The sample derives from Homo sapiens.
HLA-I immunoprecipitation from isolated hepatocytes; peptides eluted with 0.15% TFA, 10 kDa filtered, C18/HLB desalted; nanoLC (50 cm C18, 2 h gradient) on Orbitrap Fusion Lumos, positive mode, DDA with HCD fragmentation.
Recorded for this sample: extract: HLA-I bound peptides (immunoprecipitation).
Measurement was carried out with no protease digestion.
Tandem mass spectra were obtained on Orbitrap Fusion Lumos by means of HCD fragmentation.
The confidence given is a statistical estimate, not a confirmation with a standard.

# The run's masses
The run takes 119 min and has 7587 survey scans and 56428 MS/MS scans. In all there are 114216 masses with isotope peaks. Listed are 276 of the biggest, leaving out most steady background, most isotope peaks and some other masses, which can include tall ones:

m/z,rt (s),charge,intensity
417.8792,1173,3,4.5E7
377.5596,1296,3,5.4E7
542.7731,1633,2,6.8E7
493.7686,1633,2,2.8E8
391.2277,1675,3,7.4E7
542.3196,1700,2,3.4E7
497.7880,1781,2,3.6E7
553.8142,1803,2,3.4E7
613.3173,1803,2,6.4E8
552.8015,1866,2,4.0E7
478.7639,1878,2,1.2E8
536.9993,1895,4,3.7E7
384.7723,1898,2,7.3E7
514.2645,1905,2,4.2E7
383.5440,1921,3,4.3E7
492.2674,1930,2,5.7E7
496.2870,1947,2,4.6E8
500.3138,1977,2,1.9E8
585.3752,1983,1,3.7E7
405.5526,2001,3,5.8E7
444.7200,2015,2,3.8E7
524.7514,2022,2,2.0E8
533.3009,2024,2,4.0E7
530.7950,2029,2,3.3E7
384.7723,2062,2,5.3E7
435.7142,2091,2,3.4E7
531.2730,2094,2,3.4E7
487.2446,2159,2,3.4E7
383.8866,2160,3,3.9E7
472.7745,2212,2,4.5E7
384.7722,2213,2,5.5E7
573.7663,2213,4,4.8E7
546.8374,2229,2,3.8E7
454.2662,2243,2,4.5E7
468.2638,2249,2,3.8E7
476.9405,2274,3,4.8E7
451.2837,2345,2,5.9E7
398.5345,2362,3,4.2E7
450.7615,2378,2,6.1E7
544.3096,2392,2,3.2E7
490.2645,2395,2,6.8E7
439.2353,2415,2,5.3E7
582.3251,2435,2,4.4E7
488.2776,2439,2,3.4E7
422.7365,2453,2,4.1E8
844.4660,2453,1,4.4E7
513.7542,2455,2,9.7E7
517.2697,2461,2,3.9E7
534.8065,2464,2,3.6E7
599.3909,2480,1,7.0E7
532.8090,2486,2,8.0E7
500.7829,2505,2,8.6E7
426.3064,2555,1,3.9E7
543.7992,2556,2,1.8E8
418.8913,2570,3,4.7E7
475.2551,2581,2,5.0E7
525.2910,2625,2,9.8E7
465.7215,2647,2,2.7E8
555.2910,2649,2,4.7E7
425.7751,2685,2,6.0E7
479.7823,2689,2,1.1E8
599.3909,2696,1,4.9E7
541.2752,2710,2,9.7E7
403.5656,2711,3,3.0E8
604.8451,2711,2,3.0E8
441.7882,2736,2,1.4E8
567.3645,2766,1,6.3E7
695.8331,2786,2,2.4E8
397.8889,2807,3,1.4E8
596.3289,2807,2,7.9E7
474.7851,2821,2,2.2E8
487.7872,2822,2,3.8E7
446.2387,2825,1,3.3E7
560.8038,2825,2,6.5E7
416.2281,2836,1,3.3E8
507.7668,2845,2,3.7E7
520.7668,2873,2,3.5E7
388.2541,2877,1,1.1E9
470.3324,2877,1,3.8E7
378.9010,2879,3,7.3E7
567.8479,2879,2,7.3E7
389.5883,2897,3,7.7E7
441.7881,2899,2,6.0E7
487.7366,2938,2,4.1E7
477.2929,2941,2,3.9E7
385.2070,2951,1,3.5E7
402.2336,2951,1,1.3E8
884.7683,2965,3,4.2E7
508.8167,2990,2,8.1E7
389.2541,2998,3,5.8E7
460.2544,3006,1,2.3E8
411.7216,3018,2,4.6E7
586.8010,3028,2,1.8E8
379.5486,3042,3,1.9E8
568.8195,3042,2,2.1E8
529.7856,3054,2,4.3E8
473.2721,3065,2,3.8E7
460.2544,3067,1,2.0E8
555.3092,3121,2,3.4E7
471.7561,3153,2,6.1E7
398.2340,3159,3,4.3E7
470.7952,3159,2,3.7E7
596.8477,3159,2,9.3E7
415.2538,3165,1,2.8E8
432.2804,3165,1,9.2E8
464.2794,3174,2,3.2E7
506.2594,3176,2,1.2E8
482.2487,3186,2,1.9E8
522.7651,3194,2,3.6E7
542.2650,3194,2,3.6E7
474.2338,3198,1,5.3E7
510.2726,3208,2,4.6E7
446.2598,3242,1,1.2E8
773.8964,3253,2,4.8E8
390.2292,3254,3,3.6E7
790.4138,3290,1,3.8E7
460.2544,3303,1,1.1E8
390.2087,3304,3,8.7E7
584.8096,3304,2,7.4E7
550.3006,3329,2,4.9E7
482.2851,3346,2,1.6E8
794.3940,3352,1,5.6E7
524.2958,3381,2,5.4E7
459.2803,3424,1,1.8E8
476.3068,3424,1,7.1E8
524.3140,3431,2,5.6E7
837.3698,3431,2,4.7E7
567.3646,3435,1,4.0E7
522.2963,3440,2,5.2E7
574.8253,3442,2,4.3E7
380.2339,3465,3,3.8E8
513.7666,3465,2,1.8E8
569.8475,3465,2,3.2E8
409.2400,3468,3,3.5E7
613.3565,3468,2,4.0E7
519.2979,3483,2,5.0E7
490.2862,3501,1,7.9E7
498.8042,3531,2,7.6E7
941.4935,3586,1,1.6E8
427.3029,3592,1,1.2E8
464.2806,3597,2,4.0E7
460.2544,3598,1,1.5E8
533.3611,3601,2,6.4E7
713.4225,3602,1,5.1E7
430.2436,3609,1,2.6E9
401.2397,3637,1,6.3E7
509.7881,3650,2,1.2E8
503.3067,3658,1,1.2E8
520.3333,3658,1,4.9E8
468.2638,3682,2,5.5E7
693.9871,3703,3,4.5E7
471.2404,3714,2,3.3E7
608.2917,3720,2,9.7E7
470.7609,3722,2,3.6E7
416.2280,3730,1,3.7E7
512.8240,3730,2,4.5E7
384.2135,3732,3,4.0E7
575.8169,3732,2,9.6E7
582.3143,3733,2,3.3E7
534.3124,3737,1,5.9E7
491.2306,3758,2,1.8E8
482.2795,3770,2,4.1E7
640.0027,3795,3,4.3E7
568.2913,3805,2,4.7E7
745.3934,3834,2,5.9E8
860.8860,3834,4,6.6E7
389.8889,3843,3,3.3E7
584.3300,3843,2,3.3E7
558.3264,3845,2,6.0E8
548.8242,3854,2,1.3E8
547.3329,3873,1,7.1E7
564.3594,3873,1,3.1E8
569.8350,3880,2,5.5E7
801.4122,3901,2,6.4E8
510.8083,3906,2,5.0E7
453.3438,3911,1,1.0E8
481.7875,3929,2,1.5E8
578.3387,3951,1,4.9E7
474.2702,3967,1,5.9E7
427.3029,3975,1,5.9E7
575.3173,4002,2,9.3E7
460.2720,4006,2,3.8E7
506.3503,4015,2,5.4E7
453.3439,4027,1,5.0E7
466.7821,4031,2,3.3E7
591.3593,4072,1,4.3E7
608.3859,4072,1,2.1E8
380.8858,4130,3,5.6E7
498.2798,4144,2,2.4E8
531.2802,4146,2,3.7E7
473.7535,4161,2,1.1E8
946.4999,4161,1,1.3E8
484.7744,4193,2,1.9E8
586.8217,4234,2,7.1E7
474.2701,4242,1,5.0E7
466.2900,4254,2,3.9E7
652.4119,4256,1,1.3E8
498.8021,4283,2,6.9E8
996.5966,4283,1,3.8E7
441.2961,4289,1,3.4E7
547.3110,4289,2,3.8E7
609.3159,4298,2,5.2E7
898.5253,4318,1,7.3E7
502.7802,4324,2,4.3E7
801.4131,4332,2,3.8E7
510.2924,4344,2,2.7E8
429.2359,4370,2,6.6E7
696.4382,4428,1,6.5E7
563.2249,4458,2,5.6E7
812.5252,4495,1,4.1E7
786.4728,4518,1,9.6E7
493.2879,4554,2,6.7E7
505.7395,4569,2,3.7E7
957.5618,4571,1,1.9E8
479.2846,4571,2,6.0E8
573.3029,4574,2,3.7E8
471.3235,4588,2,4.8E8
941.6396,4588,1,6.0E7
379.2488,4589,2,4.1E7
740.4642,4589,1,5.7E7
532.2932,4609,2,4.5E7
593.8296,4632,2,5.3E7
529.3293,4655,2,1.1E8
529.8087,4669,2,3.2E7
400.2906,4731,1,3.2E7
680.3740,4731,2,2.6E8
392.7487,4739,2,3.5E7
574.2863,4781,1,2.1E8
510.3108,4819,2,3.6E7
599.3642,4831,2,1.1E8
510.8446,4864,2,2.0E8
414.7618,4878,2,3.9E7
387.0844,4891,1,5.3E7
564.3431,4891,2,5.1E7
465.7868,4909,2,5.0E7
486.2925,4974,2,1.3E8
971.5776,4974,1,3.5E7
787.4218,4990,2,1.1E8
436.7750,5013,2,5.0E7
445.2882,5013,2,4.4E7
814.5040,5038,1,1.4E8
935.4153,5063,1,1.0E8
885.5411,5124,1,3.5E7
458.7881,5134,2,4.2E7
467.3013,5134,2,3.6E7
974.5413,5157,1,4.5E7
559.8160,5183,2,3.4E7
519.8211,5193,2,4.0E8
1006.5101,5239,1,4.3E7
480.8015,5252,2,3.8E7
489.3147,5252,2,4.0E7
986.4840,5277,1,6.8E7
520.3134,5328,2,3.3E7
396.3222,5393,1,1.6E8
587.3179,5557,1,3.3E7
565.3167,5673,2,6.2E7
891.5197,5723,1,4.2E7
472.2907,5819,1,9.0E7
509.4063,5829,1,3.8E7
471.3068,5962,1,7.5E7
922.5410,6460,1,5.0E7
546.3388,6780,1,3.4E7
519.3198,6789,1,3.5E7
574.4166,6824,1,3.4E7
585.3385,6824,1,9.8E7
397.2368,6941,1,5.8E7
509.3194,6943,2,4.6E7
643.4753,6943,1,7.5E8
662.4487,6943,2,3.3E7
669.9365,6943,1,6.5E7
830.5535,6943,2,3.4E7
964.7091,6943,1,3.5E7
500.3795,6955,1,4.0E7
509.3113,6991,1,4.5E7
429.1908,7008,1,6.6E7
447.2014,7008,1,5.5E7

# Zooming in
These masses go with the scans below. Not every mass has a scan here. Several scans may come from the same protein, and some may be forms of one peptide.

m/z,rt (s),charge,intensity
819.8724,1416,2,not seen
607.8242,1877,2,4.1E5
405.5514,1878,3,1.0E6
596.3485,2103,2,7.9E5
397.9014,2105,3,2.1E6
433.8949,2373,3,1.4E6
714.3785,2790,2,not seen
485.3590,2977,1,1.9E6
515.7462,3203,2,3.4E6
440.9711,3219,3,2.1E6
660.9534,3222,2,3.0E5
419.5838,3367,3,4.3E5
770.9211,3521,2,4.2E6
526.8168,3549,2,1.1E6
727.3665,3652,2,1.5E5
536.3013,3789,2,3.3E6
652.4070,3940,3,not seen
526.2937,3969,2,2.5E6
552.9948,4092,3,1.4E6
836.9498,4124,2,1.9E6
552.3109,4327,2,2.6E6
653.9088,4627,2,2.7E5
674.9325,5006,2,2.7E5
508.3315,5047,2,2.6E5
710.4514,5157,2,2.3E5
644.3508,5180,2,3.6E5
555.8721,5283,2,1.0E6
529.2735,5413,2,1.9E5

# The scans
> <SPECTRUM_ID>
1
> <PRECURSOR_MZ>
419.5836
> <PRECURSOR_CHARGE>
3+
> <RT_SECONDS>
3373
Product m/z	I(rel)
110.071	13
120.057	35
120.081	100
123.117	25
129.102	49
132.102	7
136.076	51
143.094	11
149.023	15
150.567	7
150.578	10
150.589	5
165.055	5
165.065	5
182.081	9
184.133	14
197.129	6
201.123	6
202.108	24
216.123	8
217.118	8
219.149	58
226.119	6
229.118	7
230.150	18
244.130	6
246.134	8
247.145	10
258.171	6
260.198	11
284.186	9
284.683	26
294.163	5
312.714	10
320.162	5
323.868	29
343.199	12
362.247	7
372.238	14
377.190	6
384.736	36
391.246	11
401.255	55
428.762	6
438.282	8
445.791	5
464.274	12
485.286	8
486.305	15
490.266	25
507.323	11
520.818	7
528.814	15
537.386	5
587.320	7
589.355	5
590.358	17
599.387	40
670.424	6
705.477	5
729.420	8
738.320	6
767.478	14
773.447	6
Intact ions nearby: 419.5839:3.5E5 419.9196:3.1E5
Peak assignments:
  217.118 y2 +PT
  486.305 y4 +RL
  599.387 y5 +L
  670.424 y6 +A
  767.478 y7 +P
  247.145 b2 +FV
  490.266 b4 +KD
  587.320 b5 +P
  294.163 b5++
  464.274 b8++ +ALR
  520.818 b9++ +L
  219.149 a2
  343.199 int VKD
  438.282 int PALR
  120.081 imm. F
Shortlist:
1. FVKDPALRLPT, probability 99%

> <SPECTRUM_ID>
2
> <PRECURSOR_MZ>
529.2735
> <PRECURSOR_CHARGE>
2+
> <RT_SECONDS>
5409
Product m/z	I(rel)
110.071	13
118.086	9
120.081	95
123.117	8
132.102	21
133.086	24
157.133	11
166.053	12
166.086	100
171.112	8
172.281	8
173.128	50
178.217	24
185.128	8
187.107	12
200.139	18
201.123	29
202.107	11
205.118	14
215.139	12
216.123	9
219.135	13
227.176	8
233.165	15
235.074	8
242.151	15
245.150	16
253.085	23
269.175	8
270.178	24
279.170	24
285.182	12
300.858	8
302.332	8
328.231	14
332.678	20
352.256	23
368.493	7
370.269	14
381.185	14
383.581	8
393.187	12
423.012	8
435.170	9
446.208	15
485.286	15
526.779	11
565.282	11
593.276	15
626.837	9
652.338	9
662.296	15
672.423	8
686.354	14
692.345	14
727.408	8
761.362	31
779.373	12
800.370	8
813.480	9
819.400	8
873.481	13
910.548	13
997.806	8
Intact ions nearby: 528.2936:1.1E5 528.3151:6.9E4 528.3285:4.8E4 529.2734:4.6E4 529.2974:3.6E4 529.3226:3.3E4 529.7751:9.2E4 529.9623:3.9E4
Peak assignments:
  166.086 y1 +F
  279.170 y2 +L
  242.151 b2 +IQ
  446.208 b4 +GM[Oxidation]
  593.276 b5 +F
  692.345 b6 +V
  779.373 b7 +S
  761.362 b7-H2O
  565.282 a5
  120.081 imm. F
Shortlist:
1. IQGM[Oxidation]FVSLF, probability 99%

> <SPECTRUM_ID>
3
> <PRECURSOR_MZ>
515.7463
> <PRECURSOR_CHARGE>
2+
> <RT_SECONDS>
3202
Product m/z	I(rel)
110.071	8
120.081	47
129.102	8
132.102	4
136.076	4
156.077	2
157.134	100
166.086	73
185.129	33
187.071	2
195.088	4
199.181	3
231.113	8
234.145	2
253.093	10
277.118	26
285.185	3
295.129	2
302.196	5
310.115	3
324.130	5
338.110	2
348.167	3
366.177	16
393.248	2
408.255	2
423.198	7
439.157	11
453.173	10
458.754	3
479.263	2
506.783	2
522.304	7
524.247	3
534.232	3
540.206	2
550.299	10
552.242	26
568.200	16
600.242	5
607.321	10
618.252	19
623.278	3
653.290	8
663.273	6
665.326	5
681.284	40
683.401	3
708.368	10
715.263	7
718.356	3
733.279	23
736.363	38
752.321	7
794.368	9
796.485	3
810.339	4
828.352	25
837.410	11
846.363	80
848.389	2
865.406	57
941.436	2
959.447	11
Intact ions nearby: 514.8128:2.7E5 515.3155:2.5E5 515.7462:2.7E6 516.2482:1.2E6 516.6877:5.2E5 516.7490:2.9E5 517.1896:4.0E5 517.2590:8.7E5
Peak assignments:
  166.086 y1 +F
  295.129 y2 +E
  618.252 y5 +HGE
  733.279 y6 +D
  846.363 y7 +I
  959.447 y8 +L
  185.129 b2 +AL
  550.299 b5 +IDH
  607.321 b6 +G
  736.363 b7 +E
  865.406 b8 +E
  277.118 y2-H2O
  600.242 y5-H2O
  715.263 y6-H2O
  828.352 y7-H2O
  941.436 y8-H2O
  718.356 b7-H2O
  157.134 a2
  522.304 a5
  708.368 a7
  837.410 a8
  187.071 int GE
  195.088 int HG
  253.093 int DH
  310.115 int DHG
  324.130 int HGE
  366.177 int IDH
  423.198 int IDHG
  439.157 int DHGE
  453.173 int HGEE
  479.263 int LIDH
  110.071 imm. H
  120.081 imm. F
Shortlist:
1. ALIDHGEEF, probability 99%

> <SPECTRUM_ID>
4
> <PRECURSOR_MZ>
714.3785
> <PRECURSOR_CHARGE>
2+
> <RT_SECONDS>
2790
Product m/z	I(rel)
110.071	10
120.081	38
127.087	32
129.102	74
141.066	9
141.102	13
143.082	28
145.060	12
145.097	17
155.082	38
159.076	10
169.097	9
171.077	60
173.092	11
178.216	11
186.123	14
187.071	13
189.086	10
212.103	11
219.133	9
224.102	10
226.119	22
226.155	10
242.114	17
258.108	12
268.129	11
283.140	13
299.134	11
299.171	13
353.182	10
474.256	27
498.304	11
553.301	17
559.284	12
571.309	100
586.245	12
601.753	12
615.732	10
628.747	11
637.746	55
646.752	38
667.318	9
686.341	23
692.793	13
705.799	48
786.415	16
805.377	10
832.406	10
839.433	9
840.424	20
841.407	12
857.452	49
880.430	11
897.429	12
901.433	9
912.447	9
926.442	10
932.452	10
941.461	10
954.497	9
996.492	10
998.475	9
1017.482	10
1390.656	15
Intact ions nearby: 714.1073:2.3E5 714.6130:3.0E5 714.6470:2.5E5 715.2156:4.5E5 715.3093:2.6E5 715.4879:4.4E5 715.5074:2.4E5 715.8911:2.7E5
Peak assignments:
  219.133 y2 +SL
  474.256 y5 +PGT
  571.309 y6 +P
  145.060 b2 +SG
  559.284 b6
  786.415 b8 +LN
  857.452 b9 +A
  954.497 b10 +P
  553.301 y6-H2O
  839.433 b9-H2O
  840.424 b9-NH3
  283.140 int NAP
  299.171 int ALN
  353.182 int PPGT
Shortlist:
1. SGSQKALNAPPGTSL, probability 90%

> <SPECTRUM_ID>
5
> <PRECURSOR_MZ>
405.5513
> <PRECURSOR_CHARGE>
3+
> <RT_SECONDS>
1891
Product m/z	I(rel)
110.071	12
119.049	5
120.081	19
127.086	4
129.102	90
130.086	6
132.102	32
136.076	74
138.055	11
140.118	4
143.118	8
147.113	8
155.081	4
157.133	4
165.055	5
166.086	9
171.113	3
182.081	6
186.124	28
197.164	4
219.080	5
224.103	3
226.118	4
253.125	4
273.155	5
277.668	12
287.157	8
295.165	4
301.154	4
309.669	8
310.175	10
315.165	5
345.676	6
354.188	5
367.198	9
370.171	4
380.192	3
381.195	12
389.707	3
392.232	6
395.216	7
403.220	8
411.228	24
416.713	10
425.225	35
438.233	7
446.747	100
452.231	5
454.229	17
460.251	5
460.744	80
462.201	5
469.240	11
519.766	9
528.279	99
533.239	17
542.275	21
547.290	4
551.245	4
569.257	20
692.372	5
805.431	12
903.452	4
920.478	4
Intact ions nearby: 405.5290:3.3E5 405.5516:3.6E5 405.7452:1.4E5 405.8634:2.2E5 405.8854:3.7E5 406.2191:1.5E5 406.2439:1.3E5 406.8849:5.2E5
Peak assignments:
  132.102 y1 +L
  295.165 y2 +Y
  354.188 b5++
  389.707 b6++ +A
  425.225 b7++ +A
  920.478 b8 +A
  460.744 b8++
  542.275 b9++ +Y
  345.676 b5-NH3++
  381.195 b6-NH3++
  416.713 b7-NH3++
  903.452 b8-NH3
  452.231 b8-NH3++
  110.071 imm. H
  136.076 imm. Y
Shortlist:
1. RQHREAAAYL, probability 99%
Likely interfering peptide: AM[Oxidation]KDALDSGKY (3+), giving y1 182.081, b2 219.080, y2 310.175, y3 367.198, y4 454.229, b4 462.201, b5 533.239, y5 569.257

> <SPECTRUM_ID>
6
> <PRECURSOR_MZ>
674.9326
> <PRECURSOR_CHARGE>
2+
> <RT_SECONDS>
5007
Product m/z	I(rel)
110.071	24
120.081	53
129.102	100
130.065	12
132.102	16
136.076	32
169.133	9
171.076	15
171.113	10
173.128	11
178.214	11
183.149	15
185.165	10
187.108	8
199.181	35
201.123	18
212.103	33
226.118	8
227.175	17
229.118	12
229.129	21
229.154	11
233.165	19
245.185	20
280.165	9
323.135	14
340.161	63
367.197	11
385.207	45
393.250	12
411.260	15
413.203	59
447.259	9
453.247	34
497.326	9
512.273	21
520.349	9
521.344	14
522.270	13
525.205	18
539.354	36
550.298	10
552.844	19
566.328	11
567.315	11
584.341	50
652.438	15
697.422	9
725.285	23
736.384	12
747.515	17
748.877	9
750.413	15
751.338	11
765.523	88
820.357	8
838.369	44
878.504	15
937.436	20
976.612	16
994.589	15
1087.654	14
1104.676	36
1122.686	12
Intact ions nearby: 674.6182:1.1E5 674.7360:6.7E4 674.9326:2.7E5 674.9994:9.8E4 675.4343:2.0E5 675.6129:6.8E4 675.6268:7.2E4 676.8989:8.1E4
Peak assignments:
  132.102 y1 +L
  245.185 y2 +L
  584.341 y5 +PNQ
  697.422 y6 +I
  994.589 y9 +PLS
  1122.686 y10 +K
  227.175 b2 +LL
  652.438 b6
  765.523 b7 +I
  976.612 b9 +PN
  1104.676 b10 +Q
  552.844 b10++
  567.315 y5-NH3
  747.515 b7-H2O
  1087.654 b10-NH3
  199.181 a2
  340.161 int PNQ
  411.260 int PLSI
  453.247 int IPNQ
Shortlist:
1. LLKPLSIPNQLL, probability 98%

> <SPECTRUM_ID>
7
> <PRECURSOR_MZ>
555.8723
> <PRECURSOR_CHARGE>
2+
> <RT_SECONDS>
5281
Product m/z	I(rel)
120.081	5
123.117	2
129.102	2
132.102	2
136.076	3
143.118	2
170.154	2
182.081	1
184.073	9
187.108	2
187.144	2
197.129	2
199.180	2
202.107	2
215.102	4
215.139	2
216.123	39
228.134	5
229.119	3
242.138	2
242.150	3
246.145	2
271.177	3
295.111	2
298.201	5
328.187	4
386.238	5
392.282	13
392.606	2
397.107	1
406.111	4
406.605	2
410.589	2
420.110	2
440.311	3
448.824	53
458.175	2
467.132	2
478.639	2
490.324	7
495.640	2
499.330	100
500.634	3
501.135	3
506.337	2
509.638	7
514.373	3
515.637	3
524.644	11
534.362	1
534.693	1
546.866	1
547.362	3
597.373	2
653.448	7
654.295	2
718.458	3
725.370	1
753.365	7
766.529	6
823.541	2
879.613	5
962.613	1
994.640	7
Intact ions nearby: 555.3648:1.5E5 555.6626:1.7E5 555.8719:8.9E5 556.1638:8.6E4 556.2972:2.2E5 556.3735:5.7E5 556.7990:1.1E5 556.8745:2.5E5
Peak assignments:
  132.102 y1 +L
  514.373 y4 +LLR
  392.282 y6++ +IR
  448.824 y7++ +L
  506.337 y8++ +D
  215.102 b2 +VD
  328.187 b3 +L
  597.373 b5 +IR
  823.541 b7 +LL
  490.324 b8++ +R
  271.177 y2-NH3
  653.448 y5-NH3
  766.529 y6-NH3
  879.613 y7-NH3
  440.311 y7-NH3++
  994.640 y8-NH3
  962.613 b8-NH3
  187.108 a2
  546.866 precursor-H2O++
  547.362 precursor-NH3++
Shortlist:
1. VDLIRLLRL, probability 99%

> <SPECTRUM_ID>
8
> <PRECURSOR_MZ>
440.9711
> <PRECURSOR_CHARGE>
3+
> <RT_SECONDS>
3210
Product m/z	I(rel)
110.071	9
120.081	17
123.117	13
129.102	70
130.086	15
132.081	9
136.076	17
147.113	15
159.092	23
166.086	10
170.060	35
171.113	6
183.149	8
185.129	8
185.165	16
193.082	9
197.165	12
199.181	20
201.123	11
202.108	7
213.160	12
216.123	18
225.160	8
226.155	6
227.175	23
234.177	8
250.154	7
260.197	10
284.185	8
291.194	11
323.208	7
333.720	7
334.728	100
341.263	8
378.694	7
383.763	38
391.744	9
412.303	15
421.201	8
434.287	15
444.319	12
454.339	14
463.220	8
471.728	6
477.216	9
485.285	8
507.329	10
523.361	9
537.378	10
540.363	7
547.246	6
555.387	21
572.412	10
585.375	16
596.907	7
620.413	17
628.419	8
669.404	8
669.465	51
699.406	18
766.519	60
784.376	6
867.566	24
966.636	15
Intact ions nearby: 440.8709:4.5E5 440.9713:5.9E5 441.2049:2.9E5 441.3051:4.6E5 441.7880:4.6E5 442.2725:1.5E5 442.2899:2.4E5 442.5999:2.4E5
Peak assignments:
  147.113 y1 +K
  260.197 y2 +L
  444.319 y4 +AL
  572.412 y5 +K
  669.465 y6 +P
  766.519 y7 +P
  383.763 y7++
  867.566 y8 +T
  434.287 y8++
  966.636 y9 +V
  540.363 y10++ +L
  596.907 y11++ +L
  454.339 b4
  555.387 b5 +T
  129.102 y1-H2O
  130.086 y1-NH3
  225.160 b2-NH3
  537.378 b5-H2O
  323.208 int PPK
  507.329 int PPKAL
  523.361 int PKALL
  620.413 int PPKALL
Shortlist:
1. KLLVTPPKALLK, probability 99%

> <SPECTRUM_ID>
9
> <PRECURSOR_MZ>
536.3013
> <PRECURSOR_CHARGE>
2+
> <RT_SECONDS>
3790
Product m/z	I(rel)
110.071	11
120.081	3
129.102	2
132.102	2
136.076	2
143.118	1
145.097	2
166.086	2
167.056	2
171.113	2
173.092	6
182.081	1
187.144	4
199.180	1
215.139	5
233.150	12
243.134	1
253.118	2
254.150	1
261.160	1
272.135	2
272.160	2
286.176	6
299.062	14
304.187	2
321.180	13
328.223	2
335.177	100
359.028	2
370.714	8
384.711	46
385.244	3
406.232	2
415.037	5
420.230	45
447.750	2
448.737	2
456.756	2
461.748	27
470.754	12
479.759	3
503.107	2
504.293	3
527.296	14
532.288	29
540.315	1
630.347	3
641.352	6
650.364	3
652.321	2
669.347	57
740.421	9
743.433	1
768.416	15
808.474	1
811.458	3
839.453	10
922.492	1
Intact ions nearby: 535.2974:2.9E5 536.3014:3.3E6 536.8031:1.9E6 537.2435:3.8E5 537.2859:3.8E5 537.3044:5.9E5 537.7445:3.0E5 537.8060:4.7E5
Peak assignments:
  132.102 y1 +L
  233.150 y2 +T
  304.187 y3 +A
  540.315 y5 +HV
  272.135 b2 +RD
  532.288 b4 +IF
  669.347 b5 +H
  335.177 b5++
  768.416 b6 +V
  384.711 b6++
  839.453 b7 +A
  420.230 b7++
  470.754 b8++ +T
  215.139 y2-H2O
  286.176 y3-H2O
  385.244 y4-H2O
  652.321 b5-NH3
  922.492 b8-H2O
  461.748 b8-H2O++
  504.293 a4
  641.352 a5
  740.421 a6
  811.458 a7
  527.296 precursor-H2O++
  143.118 int VA-CO
  145.097 int AT-CO
  171.113 int VA
  173.092 int AT
  254.150 int VAT-H2O
  261.160 int IF
  272.160 int VAT
  110.071 imm. H
  120.081 imm. F
Shortlist:
1. RDIFHVATL, probability 99%

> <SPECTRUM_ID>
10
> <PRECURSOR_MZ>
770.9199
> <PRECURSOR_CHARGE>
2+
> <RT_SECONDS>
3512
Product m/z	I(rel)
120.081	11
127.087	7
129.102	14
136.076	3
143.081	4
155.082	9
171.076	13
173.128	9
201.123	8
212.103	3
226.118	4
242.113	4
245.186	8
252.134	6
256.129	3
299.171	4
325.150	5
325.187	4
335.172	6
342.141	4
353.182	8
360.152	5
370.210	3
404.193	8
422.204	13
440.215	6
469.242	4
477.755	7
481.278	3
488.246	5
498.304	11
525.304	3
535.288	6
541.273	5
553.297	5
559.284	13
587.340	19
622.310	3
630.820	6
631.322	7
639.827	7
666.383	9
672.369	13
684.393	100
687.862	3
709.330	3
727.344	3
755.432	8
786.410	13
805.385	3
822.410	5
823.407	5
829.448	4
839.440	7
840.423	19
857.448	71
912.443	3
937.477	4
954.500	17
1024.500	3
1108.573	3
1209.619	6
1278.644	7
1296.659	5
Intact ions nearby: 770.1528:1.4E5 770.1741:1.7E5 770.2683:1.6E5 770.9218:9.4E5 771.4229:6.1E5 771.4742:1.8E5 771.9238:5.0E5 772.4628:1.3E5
Relative to scan 4, the neutral mass is about 113.08 Da heavier. The peaks in common include that scan's b6, b8, b9 and b10. Shifted by that mass: scan 4's y5 to 587.340 (y6 here), y6 to 684.393 (y7 here).
Peak assignments:
  245.186 y2 +LI
  587.340 y6
  684.393 y7 +P
  755.432 y8 +A
  360.152 b4
  488.246 b5 +K
  559.284 b6 +A
  672.369 b7 +L
  786.410 b8 +N
  857.448 b9 +A
  954.500 b10 +P
  477.755 b10++
  1108.573 b12 +PG
  1209.619 b13 +T
  1296.659 b14 +S
  666.383 y7-H2O
  342.141 b4-H2O
  541.273 b6-H2O
  839.440 b9-H2O
  840.423 b9-NH3
  937.477 b10-NH3
  469.242 b10-NH3++
  1278.644 b14-H2O
  639.827 b14-H2O++
  829.448 a9
  127.087 int PG-CO
  155.082 int PG
  173.128 int SL-CO
  201.123 int SL
  252.134 int PPG
  256.129 int PGT
  299.171 int ALN
  353.182 int PPGT
  370.210 int ALNA
  440.215 int PPGTS
  553.297 int PPGTSL
Shortlist:
1. SGSQKALNAPPGTSLI, probability 99%

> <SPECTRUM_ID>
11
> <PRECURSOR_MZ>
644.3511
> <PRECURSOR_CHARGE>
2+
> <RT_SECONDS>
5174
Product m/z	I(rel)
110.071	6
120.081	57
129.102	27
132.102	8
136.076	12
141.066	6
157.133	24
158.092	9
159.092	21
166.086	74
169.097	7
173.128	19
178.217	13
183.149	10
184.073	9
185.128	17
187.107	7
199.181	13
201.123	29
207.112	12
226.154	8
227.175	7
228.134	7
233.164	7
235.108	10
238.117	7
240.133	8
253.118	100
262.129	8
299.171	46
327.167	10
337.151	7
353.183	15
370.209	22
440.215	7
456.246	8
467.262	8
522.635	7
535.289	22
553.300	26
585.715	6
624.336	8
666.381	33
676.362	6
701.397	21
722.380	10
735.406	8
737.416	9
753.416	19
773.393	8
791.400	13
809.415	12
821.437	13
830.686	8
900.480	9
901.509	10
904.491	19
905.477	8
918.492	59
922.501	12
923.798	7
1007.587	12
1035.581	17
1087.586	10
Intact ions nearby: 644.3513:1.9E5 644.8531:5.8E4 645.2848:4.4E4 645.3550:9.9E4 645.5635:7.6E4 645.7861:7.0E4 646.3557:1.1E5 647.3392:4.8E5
Peak assignments:
  166.086 y1 +F
  253.118 y2 +S
  821.437 y8
  918.492 y9 +P
  185.128 b2 +AL
  299.171 b3 +N
  370.209 b4 +A
  467.262 b5 +P
  722.380 b8 +PGT
  809.415 b9 +S
  922.501 b10 +L
  1035.581 b11 +I
  235.108 y2-H2O
  900.480 y9-H2O
  353.183 b4-NH3
  791.400 b9-H2O
  904.491 b10-H2O
  905.477 b10-NH3
  157.133 a2
  1007.587 a11
  169.097 int AP
  173.128 int SL-CO
  199.181 int LI-CO
  201.123 int SL
  227.175 int LI
  228.134 int LN
  440.215 int PPGTS
  456.246 int PGTSL
  553.300 int PPGTSL
  120.081 imm. F
Shortlist:
1. ALNAPPGTSLISF, probability 99%

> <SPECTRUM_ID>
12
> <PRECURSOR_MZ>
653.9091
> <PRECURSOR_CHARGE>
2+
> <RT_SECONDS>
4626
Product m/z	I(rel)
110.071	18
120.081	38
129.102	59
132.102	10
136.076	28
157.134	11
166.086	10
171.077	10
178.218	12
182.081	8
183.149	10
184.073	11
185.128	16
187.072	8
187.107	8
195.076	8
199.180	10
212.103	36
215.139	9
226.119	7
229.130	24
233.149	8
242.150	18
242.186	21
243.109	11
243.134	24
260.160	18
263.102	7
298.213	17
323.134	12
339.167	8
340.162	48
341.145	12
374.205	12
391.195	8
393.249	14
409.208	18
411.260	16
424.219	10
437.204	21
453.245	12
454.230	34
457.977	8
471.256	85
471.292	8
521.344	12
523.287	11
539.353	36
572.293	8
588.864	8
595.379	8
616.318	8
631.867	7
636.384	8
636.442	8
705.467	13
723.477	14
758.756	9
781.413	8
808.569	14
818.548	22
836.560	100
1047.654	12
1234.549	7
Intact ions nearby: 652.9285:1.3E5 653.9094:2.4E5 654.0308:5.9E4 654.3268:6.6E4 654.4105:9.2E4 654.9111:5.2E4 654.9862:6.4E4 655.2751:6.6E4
Peak assignments:
  132.102 y1 +L
  260.160 y2 +Q
  374.205 y3 +N
  471.256 y4 +P
  185.128 b2 +AL
  298.213 b3 +L
  636.442 b6 +KPL
  723.477 b7 +S
  836.560 b8 +I
  1047.654 b10 +PN
  242.150 y2-H2O
  243.134 y2-NH3
  453.245 y4-H2O
  454.230 y4-NH3
  705.467 b7-H2O
  818.548 b8-H2O
  157.134 a2
  808.569 a8
  340.162 int PNQ
  411.260 int PLSI
Shortlist:
1. ALLKPLSIPNQL, probability 99%

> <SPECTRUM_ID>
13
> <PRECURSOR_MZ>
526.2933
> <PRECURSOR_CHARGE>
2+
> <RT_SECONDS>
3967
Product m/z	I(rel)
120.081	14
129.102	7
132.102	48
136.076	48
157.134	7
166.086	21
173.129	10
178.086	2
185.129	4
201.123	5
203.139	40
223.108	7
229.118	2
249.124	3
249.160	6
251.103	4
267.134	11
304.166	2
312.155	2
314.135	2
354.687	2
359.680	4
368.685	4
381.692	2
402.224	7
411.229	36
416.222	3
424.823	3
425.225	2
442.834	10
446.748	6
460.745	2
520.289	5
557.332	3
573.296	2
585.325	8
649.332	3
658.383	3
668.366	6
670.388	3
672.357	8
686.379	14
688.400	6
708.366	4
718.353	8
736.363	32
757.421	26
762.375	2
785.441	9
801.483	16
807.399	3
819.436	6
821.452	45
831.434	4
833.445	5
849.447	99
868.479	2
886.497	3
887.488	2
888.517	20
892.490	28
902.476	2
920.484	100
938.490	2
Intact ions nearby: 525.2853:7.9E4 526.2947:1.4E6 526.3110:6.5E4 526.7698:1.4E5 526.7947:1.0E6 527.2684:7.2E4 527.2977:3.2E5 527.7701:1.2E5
Peak assignments:
  132.102 y1 +L
  203.139 y2 +A
  688.400 y6
  801.483 y7 +L
  888.517 y8 +S
  251.103 b2 +YS
  520.289 b4 +LR
  649.332 b5 +E
  736.363 b6 +S
  368.685 b6++
  849.447 b7 +L
  425.225 b7++
  920.484 b8 +A
  460.745 b8++
  185.129 y2-H2O
  670.388 y6-H2O
  718.353 b6-H2O
  359.680 b6-H2O++
  831.434 b7-H2O
  416.222 b7-H2O++
  902.476 b8-H2O
  223.108 a2
  708.366 a6
  821.452 a7
  892.490 a8
  173.129 int SL-CO
  201.123 int SL
  136.076 imm. Y
Shortlist:
1. YSLRESLAL, probability 99%

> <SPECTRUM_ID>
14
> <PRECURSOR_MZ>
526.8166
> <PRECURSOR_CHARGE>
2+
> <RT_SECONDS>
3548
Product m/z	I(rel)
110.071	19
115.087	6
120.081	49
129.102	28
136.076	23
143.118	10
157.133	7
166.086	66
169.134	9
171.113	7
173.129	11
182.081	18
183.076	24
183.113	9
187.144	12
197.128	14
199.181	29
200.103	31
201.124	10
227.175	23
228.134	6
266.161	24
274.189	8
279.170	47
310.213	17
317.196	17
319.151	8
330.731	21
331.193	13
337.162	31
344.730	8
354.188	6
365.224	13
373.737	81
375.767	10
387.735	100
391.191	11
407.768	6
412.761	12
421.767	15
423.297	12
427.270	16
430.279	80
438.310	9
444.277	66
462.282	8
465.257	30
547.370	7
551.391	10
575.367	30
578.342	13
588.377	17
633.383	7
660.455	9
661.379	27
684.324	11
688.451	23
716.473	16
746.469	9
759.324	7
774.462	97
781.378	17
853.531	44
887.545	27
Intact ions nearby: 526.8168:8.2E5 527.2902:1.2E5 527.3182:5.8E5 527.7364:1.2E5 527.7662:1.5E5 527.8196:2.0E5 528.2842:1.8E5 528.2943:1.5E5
Peak assignments:
  166.086 y1 +F
  279.170 y2 +L
  588.377 y5 +PVL
  716.473 y6 +K
  853.531 y7 +H
  427.270 y7++
  200.103 b2 +AQ
  337.162 b3 +H
  465.257 b4 +K
  661.379 b6 +PV
  331.193 b6++
  774.462 b7 +L
  387.735 b7++
  887.545 b8 +L
  444.277 b8++
  183.076 b2-NH3
  319.151 b3-H2O
  633.383 a6
  746.469 a7
  169.134 int PV-CO
  197.128 int PV
  199.181 int LL-CO
  227.175 int LL
  266.161 int HK
  310.213 int PVL
  423.297 int PVLL
  438.310 int KPVL
  462.282 int HKPV
  110.071 imm. H
  120.081 imm. F
Shortlist:
1. AQHKPVLLF, probability 99%

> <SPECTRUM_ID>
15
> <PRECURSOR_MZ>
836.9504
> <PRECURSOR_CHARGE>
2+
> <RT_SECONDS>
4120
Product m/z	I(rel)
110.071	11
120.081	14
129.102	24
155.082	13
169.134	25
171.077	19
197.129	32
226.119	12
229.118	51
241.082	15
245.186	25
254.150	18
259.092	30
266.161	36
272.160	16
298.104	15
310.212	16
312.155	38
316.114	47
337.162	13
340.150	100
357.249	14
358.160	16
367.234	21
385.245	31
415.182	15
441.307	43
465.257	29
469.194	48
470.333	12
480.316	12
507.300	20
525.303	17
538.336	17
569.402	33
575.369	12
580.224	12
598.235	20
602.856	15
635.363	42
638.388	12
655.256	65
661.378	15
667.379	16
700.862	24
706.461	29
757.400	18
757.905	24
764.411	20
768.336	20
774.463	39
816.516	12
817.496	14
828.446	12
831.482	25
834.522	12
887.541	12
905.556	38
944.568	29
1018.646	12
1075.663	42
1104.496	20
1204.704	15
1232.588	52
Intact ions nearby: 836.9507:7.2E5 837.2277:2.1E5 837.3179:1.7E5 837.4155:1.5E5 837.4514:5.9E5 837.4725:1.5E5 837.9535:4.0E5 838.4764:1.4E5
Peak assignments:
  245.186 y2 +LL
  441.307 y4 +PV
  569.402 y5 +K
  706.461 y6 +H
  834.522 y7 +Q
  905.556 y8 +A
  1018.646 y9 +L
  1075.663 y10 +G
  538.336 y10++
  1204.704 y11 +E
  602.856 y11++
  667.379 y12++ +E
  241.082 b2 +[Gln->pyro-Glu]-QE
  340.150 b3 +V
  469.194 b4 +E
  598.235 b5 +E
  655.256 b6 +G
  768.336 b7 +L
  1104.496 b10 +AQH
  1232.588 b11 +K
  817.496 y7-NH3
  580.224 b5-H2O
  312.155 a3
  169.134 int PV-CO
  197.129 int PV
  229.118 int EV
  259.092 int EE
  266.161 int HK
  298.104 int EEG-H2O
  310.212 int PVL
  316.114 int EEG
  337.162 int AQH
  358.160 int EVE
  415.182 int VEEG
  465.257 int AQHK
  110.071 imm. H
Shortlist:
1. [Gln->pyro-Glu]-QEVEEGLAQHKPVLL, probability 99%

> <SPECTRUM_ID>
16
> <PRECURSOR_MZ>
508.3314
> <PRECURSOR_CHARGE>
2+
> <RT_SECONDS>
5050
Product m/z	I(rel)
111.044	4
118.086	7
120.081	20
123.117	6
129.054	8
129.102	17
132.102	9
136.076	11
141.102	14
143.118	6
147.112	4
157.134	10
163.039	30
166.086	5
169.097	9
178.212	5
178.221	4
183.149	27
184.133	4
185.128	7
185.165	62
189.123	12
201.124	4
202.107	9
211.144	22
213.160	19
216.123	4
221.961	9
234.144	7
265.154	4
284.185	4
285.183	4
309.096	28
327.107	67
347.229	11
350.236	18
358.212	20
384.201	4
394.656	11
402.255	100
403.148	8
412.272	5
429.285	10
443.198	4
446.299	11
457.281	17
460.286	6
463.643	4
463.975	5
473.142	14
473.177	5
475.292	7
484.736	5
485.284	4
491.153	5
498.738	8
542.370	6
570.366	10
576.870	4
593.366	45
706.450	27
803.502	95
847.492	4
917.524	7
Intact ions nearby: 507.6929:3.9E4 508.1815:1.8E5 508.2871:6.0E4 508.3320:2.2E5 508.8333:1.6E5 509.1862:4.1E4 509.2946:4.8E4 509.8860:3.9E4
Peak assignments:
  147.112 y1 +K
  234.144 y2 +S
  347.229 y3 +L
  446.299 y4 +V
  593.366 y5 +F
  706.450 y6 +L
  803.502 y7 +P
  402.255 y7++
  213.160 b2 +VL
  570.366 b5 +PLF
  129.102 y1-H2O
  185.165 a2
  542.370 a5
  183.149 int LP-CO
  201.124 int LS
  211.144 int LP
  358.212 int PLF
  457.281 int PLFV
  120.081 imm. F
Shortlist:
1. VLPLFVLSK, probability 99%

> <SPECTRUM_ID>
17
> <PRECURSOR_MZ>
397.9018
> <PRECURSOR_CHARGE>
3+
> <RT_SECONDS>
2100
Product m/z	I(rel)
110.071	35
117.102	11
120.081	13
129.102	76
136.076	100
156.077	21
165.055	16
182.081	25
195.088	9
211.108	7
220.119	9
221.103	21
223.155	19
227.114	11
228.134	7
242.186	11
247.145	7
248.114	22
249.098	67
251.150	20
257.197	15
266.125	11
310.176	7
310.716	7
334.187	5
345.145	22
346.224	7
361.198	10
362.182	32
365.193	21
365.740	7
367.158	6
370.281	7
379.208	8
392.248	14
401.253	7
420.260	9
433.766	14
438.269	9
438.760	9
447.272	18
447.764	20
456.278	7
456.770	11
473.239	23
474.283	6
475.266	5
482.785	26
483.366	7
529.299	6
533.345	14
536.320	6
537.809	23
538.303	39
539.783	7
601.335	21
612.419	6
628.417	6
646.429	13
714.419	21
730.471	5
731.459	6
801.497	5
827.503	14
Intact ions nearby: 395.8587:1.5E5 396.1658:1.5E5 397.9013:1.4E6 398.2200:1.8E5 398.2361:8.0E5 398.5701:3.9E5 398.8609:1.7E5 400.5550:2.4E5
Peak assignments:
  182.081 y1 +Y
  345.145 y2 +Y
  473.239 y3 +K
  601.335 y4 +K
  714.419 y5 +L
  827.503 y6 +I
  482.785 y7++ +H
  228.134 b2 +VQ
  365.193 b3 +H
  538.303 y8-NH3++
  211.108 b2-NH3
  370.281 int LKK
  379.208 int QHI
  420.260 int KKY
  483.366 int ILKK
  533.345 int LKKY
  110.071 imm. H
  136.076 imm. Y
Shortlist:
1. VQHILKKYY, probability 99%

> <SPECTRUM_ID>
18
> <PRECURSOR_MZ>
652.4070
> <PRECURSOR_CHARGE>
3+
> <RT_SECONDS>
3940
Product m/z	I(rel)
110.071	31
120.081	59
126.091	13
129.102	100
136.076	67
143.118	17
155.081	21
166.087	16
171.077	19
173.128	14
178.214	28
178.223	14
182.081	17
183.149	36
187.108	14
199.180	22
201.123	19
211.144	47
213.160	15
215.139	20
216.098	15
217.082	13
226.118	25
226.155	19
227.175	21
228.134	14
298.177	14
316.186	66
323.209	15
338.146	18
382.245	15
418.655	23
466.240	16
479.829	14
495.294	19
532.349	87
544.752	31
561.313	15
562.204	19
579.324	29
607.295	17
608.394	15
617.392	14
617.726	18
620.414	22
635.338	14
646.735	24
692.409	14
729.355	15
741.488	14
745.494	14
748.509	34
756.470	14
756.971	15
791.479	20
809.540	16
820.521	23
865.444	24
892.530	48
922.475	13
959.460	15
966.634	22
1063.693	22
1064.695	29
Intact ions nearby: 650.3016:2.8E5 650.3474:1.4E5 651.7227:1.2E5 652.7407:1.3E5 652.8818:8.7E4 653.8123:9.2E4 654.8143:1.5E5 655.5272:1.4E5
Peak assignments:
  316.186 y3 +PLS
  741.488 y7
  966.634 y9 +PK
  1063.693 y10 +P
  532.349 y10++
  745.494 y14++
  809.540 y15++ +K
  338.146 b3 +[Acetyl]-ASH
  466.240 b4 +K
  579.324 b5 +L
  692.409 b6 +L
  791.479 b7 +V
  892.530 b8 +T
  495.294 b9++ +P
  756.470 b14++
  820.521 b15++ +K
  201.123 y2-H2O
  298.177 y3-H2O
  561.313 b5-H2O
  646.735 precursor-NH3+++
  323.209 int PPK
  620.414 int PPKALL
  110.071 imm. H
  756.971 b14++ 13C
Shortlist:
1. [Acetyl]-ASHKLLVTPPKALLKPLS, probability 99%

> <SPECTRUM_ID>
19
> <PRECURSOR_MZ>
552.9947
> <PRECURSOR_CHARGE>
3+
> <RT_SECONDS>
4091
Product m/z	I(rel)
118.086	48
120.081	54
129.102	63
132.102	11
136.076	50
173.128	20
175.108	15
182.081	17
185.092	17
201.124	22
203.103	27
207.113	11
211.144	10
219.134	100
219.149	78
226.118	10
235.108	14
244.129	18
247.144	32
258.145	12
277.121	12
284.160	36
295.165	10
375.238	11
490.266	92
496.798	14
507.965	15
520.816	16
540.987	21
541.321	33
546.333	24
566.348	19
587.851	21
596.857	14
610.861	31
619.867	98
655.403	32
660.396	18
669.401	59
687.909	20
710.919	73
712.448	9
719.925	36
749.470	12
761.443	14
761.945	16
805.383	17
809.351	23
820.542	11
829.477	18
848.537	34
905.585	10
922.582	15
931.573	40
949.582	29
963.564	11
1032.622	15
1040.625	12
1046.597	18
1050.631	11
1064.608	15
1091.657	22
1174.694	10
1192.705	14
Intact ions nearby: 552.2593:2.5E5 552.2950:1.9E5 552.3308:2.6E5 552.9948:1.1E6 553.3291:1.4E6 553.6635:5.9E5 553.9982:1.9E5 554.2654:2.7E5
Compared with scan 1, the neutral mass is about 400.23 Da heavier. The peaks in common include that scan's b2, b4 and b9++.
Peak assignments:
  118.086 y1 +V
  219.134 y2 +T
  247.144 b2 +FV
  375.238 b3 +K
  490.266 b4 +D
  1040.625 b9
  520.816 b9++
  619.867 b11++ +PT
  669.401 b12++ +V
  719.925 b13++ +T
  201.124 y2-H2O
  610.861 b11-H2O++
  660.396 b12-H2O++
  710.919 b13-H2O++
  761.443 b14-H2O++
  219.149 a2
  175.108 int TT-CO
  185.092 int TT-H2O
  203.103 int TT
  211.144 int LP
  244.129 int KD
  120.081 imm. F
  761.945 b14-H2O++ 13C
Shortlist:
1. FVKDPALRLPTVTTV, probability 99%

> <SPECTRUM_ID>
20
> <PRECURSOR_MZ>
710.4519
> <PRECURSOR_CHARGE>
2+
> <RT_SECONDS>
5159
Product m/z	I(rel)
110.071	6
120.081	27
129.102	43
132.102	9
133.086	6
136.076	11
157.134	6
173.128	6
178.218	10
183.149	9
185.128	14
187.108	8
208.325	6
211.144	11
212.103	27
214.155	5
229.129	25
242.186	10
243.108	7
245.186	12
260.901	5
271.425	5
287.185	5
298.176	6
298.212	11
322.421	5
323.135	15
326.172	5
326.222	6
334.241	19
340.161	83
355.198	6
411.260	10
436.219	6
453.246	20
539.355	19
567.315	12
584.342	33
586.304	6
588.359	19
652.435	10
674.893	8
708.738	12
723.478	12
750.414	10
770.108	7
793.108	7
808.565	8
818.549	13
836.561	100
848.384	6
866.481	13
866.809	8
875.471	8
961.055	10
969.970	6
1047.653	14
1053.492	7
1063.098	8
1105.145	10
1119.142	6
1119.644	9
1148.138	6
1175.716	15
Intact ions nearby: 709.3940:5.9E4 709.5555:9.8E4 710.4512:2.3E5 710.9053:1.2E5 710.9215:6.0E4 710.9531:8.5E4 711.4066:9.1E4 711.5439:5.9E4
Compared with scan 6, this peptide measures about 71.04 Da heavier. Recurring here: scan 6's y1, y2 and y5. Moved by the same mass: that scan's b2 to 298.212 (b3 here), b6 to 723.478 (b7 here), b7 to 836.561 (b8 here), b9 to 1047.653 (b10 here), b10 to 1175.716 (b11 here).
Peak assignments:
  132.102 y1 +L
  245.186 y2 +L
  584.342 y5 +PNQ
  185.128 b2 +AL
  298.212 b3 +L
  723.478 b7
  836.561 b8 +I
  1047.653 b10 +PN
  1175.716 b11 +Q
  588.359 b11++
  567.315 y5-NH3
  818.549 b8-H2O
  157.134 a2
  808.565 a8
  298.176 int PLS
  340.161 int PNQ
  411.260 int PLSI
  453.246 int IPNQ
Shortlist:
1. ALLKPLSIPNQLL, probability 99%

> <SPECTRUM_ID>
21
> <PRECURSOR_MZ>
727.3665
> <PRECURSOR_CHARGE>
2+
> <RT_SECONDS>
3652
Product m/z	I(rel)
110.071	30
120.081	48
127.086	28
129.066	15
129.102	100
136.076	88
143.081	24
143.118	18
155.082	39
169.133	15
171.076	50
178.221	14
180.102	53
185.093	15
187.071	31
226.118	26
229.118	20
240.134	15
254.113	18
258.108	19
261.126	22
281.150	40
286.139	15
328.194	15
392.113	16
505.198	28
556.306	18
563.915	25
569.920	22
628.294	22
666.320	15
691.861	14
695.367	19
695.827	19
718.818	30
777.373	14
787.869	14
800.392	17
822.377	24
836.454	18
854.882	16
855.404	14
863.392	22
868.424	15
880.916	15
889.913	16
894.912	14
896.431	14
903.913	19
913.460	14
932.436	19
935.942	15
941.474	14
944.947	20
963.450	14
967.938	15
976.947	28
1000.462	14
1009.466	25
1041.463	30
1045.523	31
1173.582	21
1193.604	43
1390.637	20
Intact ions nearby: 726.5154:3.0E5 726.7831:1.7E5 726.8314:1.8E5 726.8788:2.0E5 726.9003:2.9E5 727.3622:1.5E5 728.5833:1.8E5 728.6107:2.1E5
Peak assignments:
  281.150 y2 +YV
  836.454 y7
  1193.604 y10 +DEI
  261.126 b2 +IM[Oxidation]
  505.198 b4 +DE
  932.436 b8
  1045.523 b9 +I
  1173.582 b10 +Q
  695.367 precursor-CH4SO++
  392.113 int M[Oxidation]DE
  136.076 imm. Y
Shortlist:
1. IM[Oxidation]DEIKEGIQYV, probability 99%

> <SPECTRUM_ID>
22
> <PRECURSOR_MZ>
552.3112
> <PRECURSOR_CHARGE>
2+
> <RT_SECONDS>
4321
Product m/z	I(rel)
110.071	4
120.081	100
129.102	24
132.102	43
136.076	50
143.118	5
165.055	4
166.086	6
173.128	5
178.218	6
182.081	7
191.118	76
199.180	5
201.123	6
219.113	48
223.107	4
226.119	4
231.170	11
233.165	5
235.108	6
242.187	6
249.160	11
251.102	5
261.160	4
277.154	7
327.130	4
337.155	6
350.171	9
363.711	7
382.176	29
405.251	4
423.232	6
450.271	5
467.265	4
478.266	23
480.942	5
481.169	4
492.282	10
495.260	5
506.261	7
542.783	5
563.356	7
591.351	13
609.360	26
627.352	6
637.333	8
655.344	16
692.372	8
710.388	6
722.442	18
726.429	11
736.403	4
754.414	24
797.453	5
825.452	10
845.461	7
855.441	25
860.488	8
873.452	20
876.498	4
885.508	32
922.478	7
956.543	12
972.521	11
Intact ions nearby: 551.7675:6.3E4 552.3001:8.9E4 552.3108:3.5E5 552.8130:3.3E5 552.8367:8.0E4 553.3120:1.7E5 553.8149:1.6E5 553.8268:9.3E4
Peak assignments:
  132.102 y1 +L
  231.170 y2 +V
  609.360 y5 +KSY
  722.442 y6 +I
  885.508 y7 +Y
  956.543 y8 +A
  219.113 b2 +FA
  382.176 b3 +Y
  495.260 b4 +I
  710.388 b6 +KS
  873.452 b7 +Y
  972.521 b8 +V
  591.351 y5-H2O
  692.372 b6-H2O
  855.441 b7-H2O
  191.118 a2
  467.265 a4
  845.461 a7
  223.107 int SY-CO
  235.108 int AY
  242.187 int IK
  249.160 int YI-CO
  251.102 int SY
  277.154 int YI
  350.171 int SYV
  405.251 int YIK
  478.266 int KSYV
  492.282 int YIKS
  120.081 imm. F
  136.076 imm. Y
Shortlist:
1. FAYIKSYVL, probability 99%

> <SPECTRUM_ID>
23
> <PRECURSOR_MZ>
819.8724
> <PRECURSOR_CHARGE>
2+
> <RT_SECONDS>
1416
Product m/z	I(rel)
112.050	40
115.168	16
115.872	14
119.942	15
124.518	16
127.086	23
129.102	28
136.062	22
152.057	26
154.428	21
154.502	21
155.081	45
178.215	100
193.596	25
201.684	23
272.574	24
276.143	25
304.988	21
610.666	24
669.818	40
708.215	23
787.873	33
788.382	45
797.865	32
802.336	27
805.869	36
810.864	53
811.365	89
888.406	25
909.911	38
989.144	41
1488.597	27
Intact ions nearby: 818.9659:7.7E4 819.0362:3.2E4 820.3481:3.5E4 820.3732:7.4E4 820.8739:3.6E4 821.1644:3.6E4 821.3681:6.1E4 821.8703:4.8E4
Peak assignments: none
Shortlist: unidentified

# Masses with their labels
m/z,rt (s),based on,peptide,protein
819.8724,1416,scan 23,unknown,-
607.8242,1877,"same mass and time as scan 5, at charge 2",RQHREAAAYL,AGXT
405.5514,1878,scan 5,RQHREAAAYL,AGXT
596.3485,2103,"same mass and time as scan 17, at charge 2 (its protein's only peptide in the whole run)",VQHILKKYY,RTP4 (rests on one peptide)
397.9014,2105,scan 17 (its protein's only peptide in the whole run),VQHILKKYY,RTP4 (rests on one peptide)
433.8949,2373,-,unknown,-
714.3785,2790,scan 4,SGSQKALNAPPGTSL,AGXT
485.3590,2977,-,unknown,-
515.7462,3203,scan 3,ALIDHGEEF,CYP2C18
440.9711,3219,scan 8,KLLVTPPKALLK,AGXT
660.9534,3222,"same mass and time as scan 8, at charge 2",KLLVTPPKALLK,AGXT
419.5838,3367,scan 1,FVKDPALRLPT,AGXT
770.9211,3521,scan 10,SGSQKALNAPPGTSLI,AGXT
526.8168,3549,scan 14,AQHKPVLLF,AGXT
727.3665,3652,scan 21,IM[Oxidation]DEIKEGIQYV,AGXT
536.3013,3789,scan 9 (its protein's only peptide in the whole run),RDIFHVATL,RND3 (rests on one peptide)
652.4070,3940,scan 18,[Acetyl]-ASHKLLVTPPKALLKPLS,AGXT
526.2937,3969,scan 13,YSLRESLAL,AGXT
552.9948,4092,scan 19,FVKDPALRLPTVTTV,AGXT
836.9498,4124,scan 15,[Gln->pyro-Glu]-QEVEEGLAQHKPVLL,AGXT
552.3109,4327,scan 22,FAYIKSYVL,CYP2C18
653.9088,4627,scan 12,ALLKPLSIPNQL,AGXT
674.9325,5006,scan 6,LLKPLSIPNQLL,AGXT
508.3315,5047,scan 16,VLPLFVLSK,EI24
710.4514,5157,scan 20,ALLKPLSIPNQLL,AGXT
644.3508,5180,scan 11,ALNAPPGTSLISF,AGXT
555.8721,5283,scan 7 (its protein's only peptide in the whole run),VDLIRLLRL,SART3 (rests on one peptide)
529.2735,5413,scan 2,IQGM[Oxidation]FVSLF,EI24

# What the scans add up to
- Scans 1, 4, 5, 6, 8, 10, 11, 12, 13, 14, 15, 18, 19, 20 and 21: 15 peptides of Alanine--glyoxylate aminotransferase (AGXT, P21549). These scans cover residues 2-25, 56-67, 137-152, 205-222, 270-278, 289-298 and 310-324 of its 392 residues.
- Scans 2 and 16: 2 peptides of Etoposide-induced protein 2.4 homolog (EI24, O14681). These scans cover residues 131-139 and 186-194 of its 340 residues.
- Scans 3 and 22: 2 peptides of Cytochrome P450 2C18 (CYP2C18, P33260). These scans cover residues 86-94 and 237-245 of its 490 residues.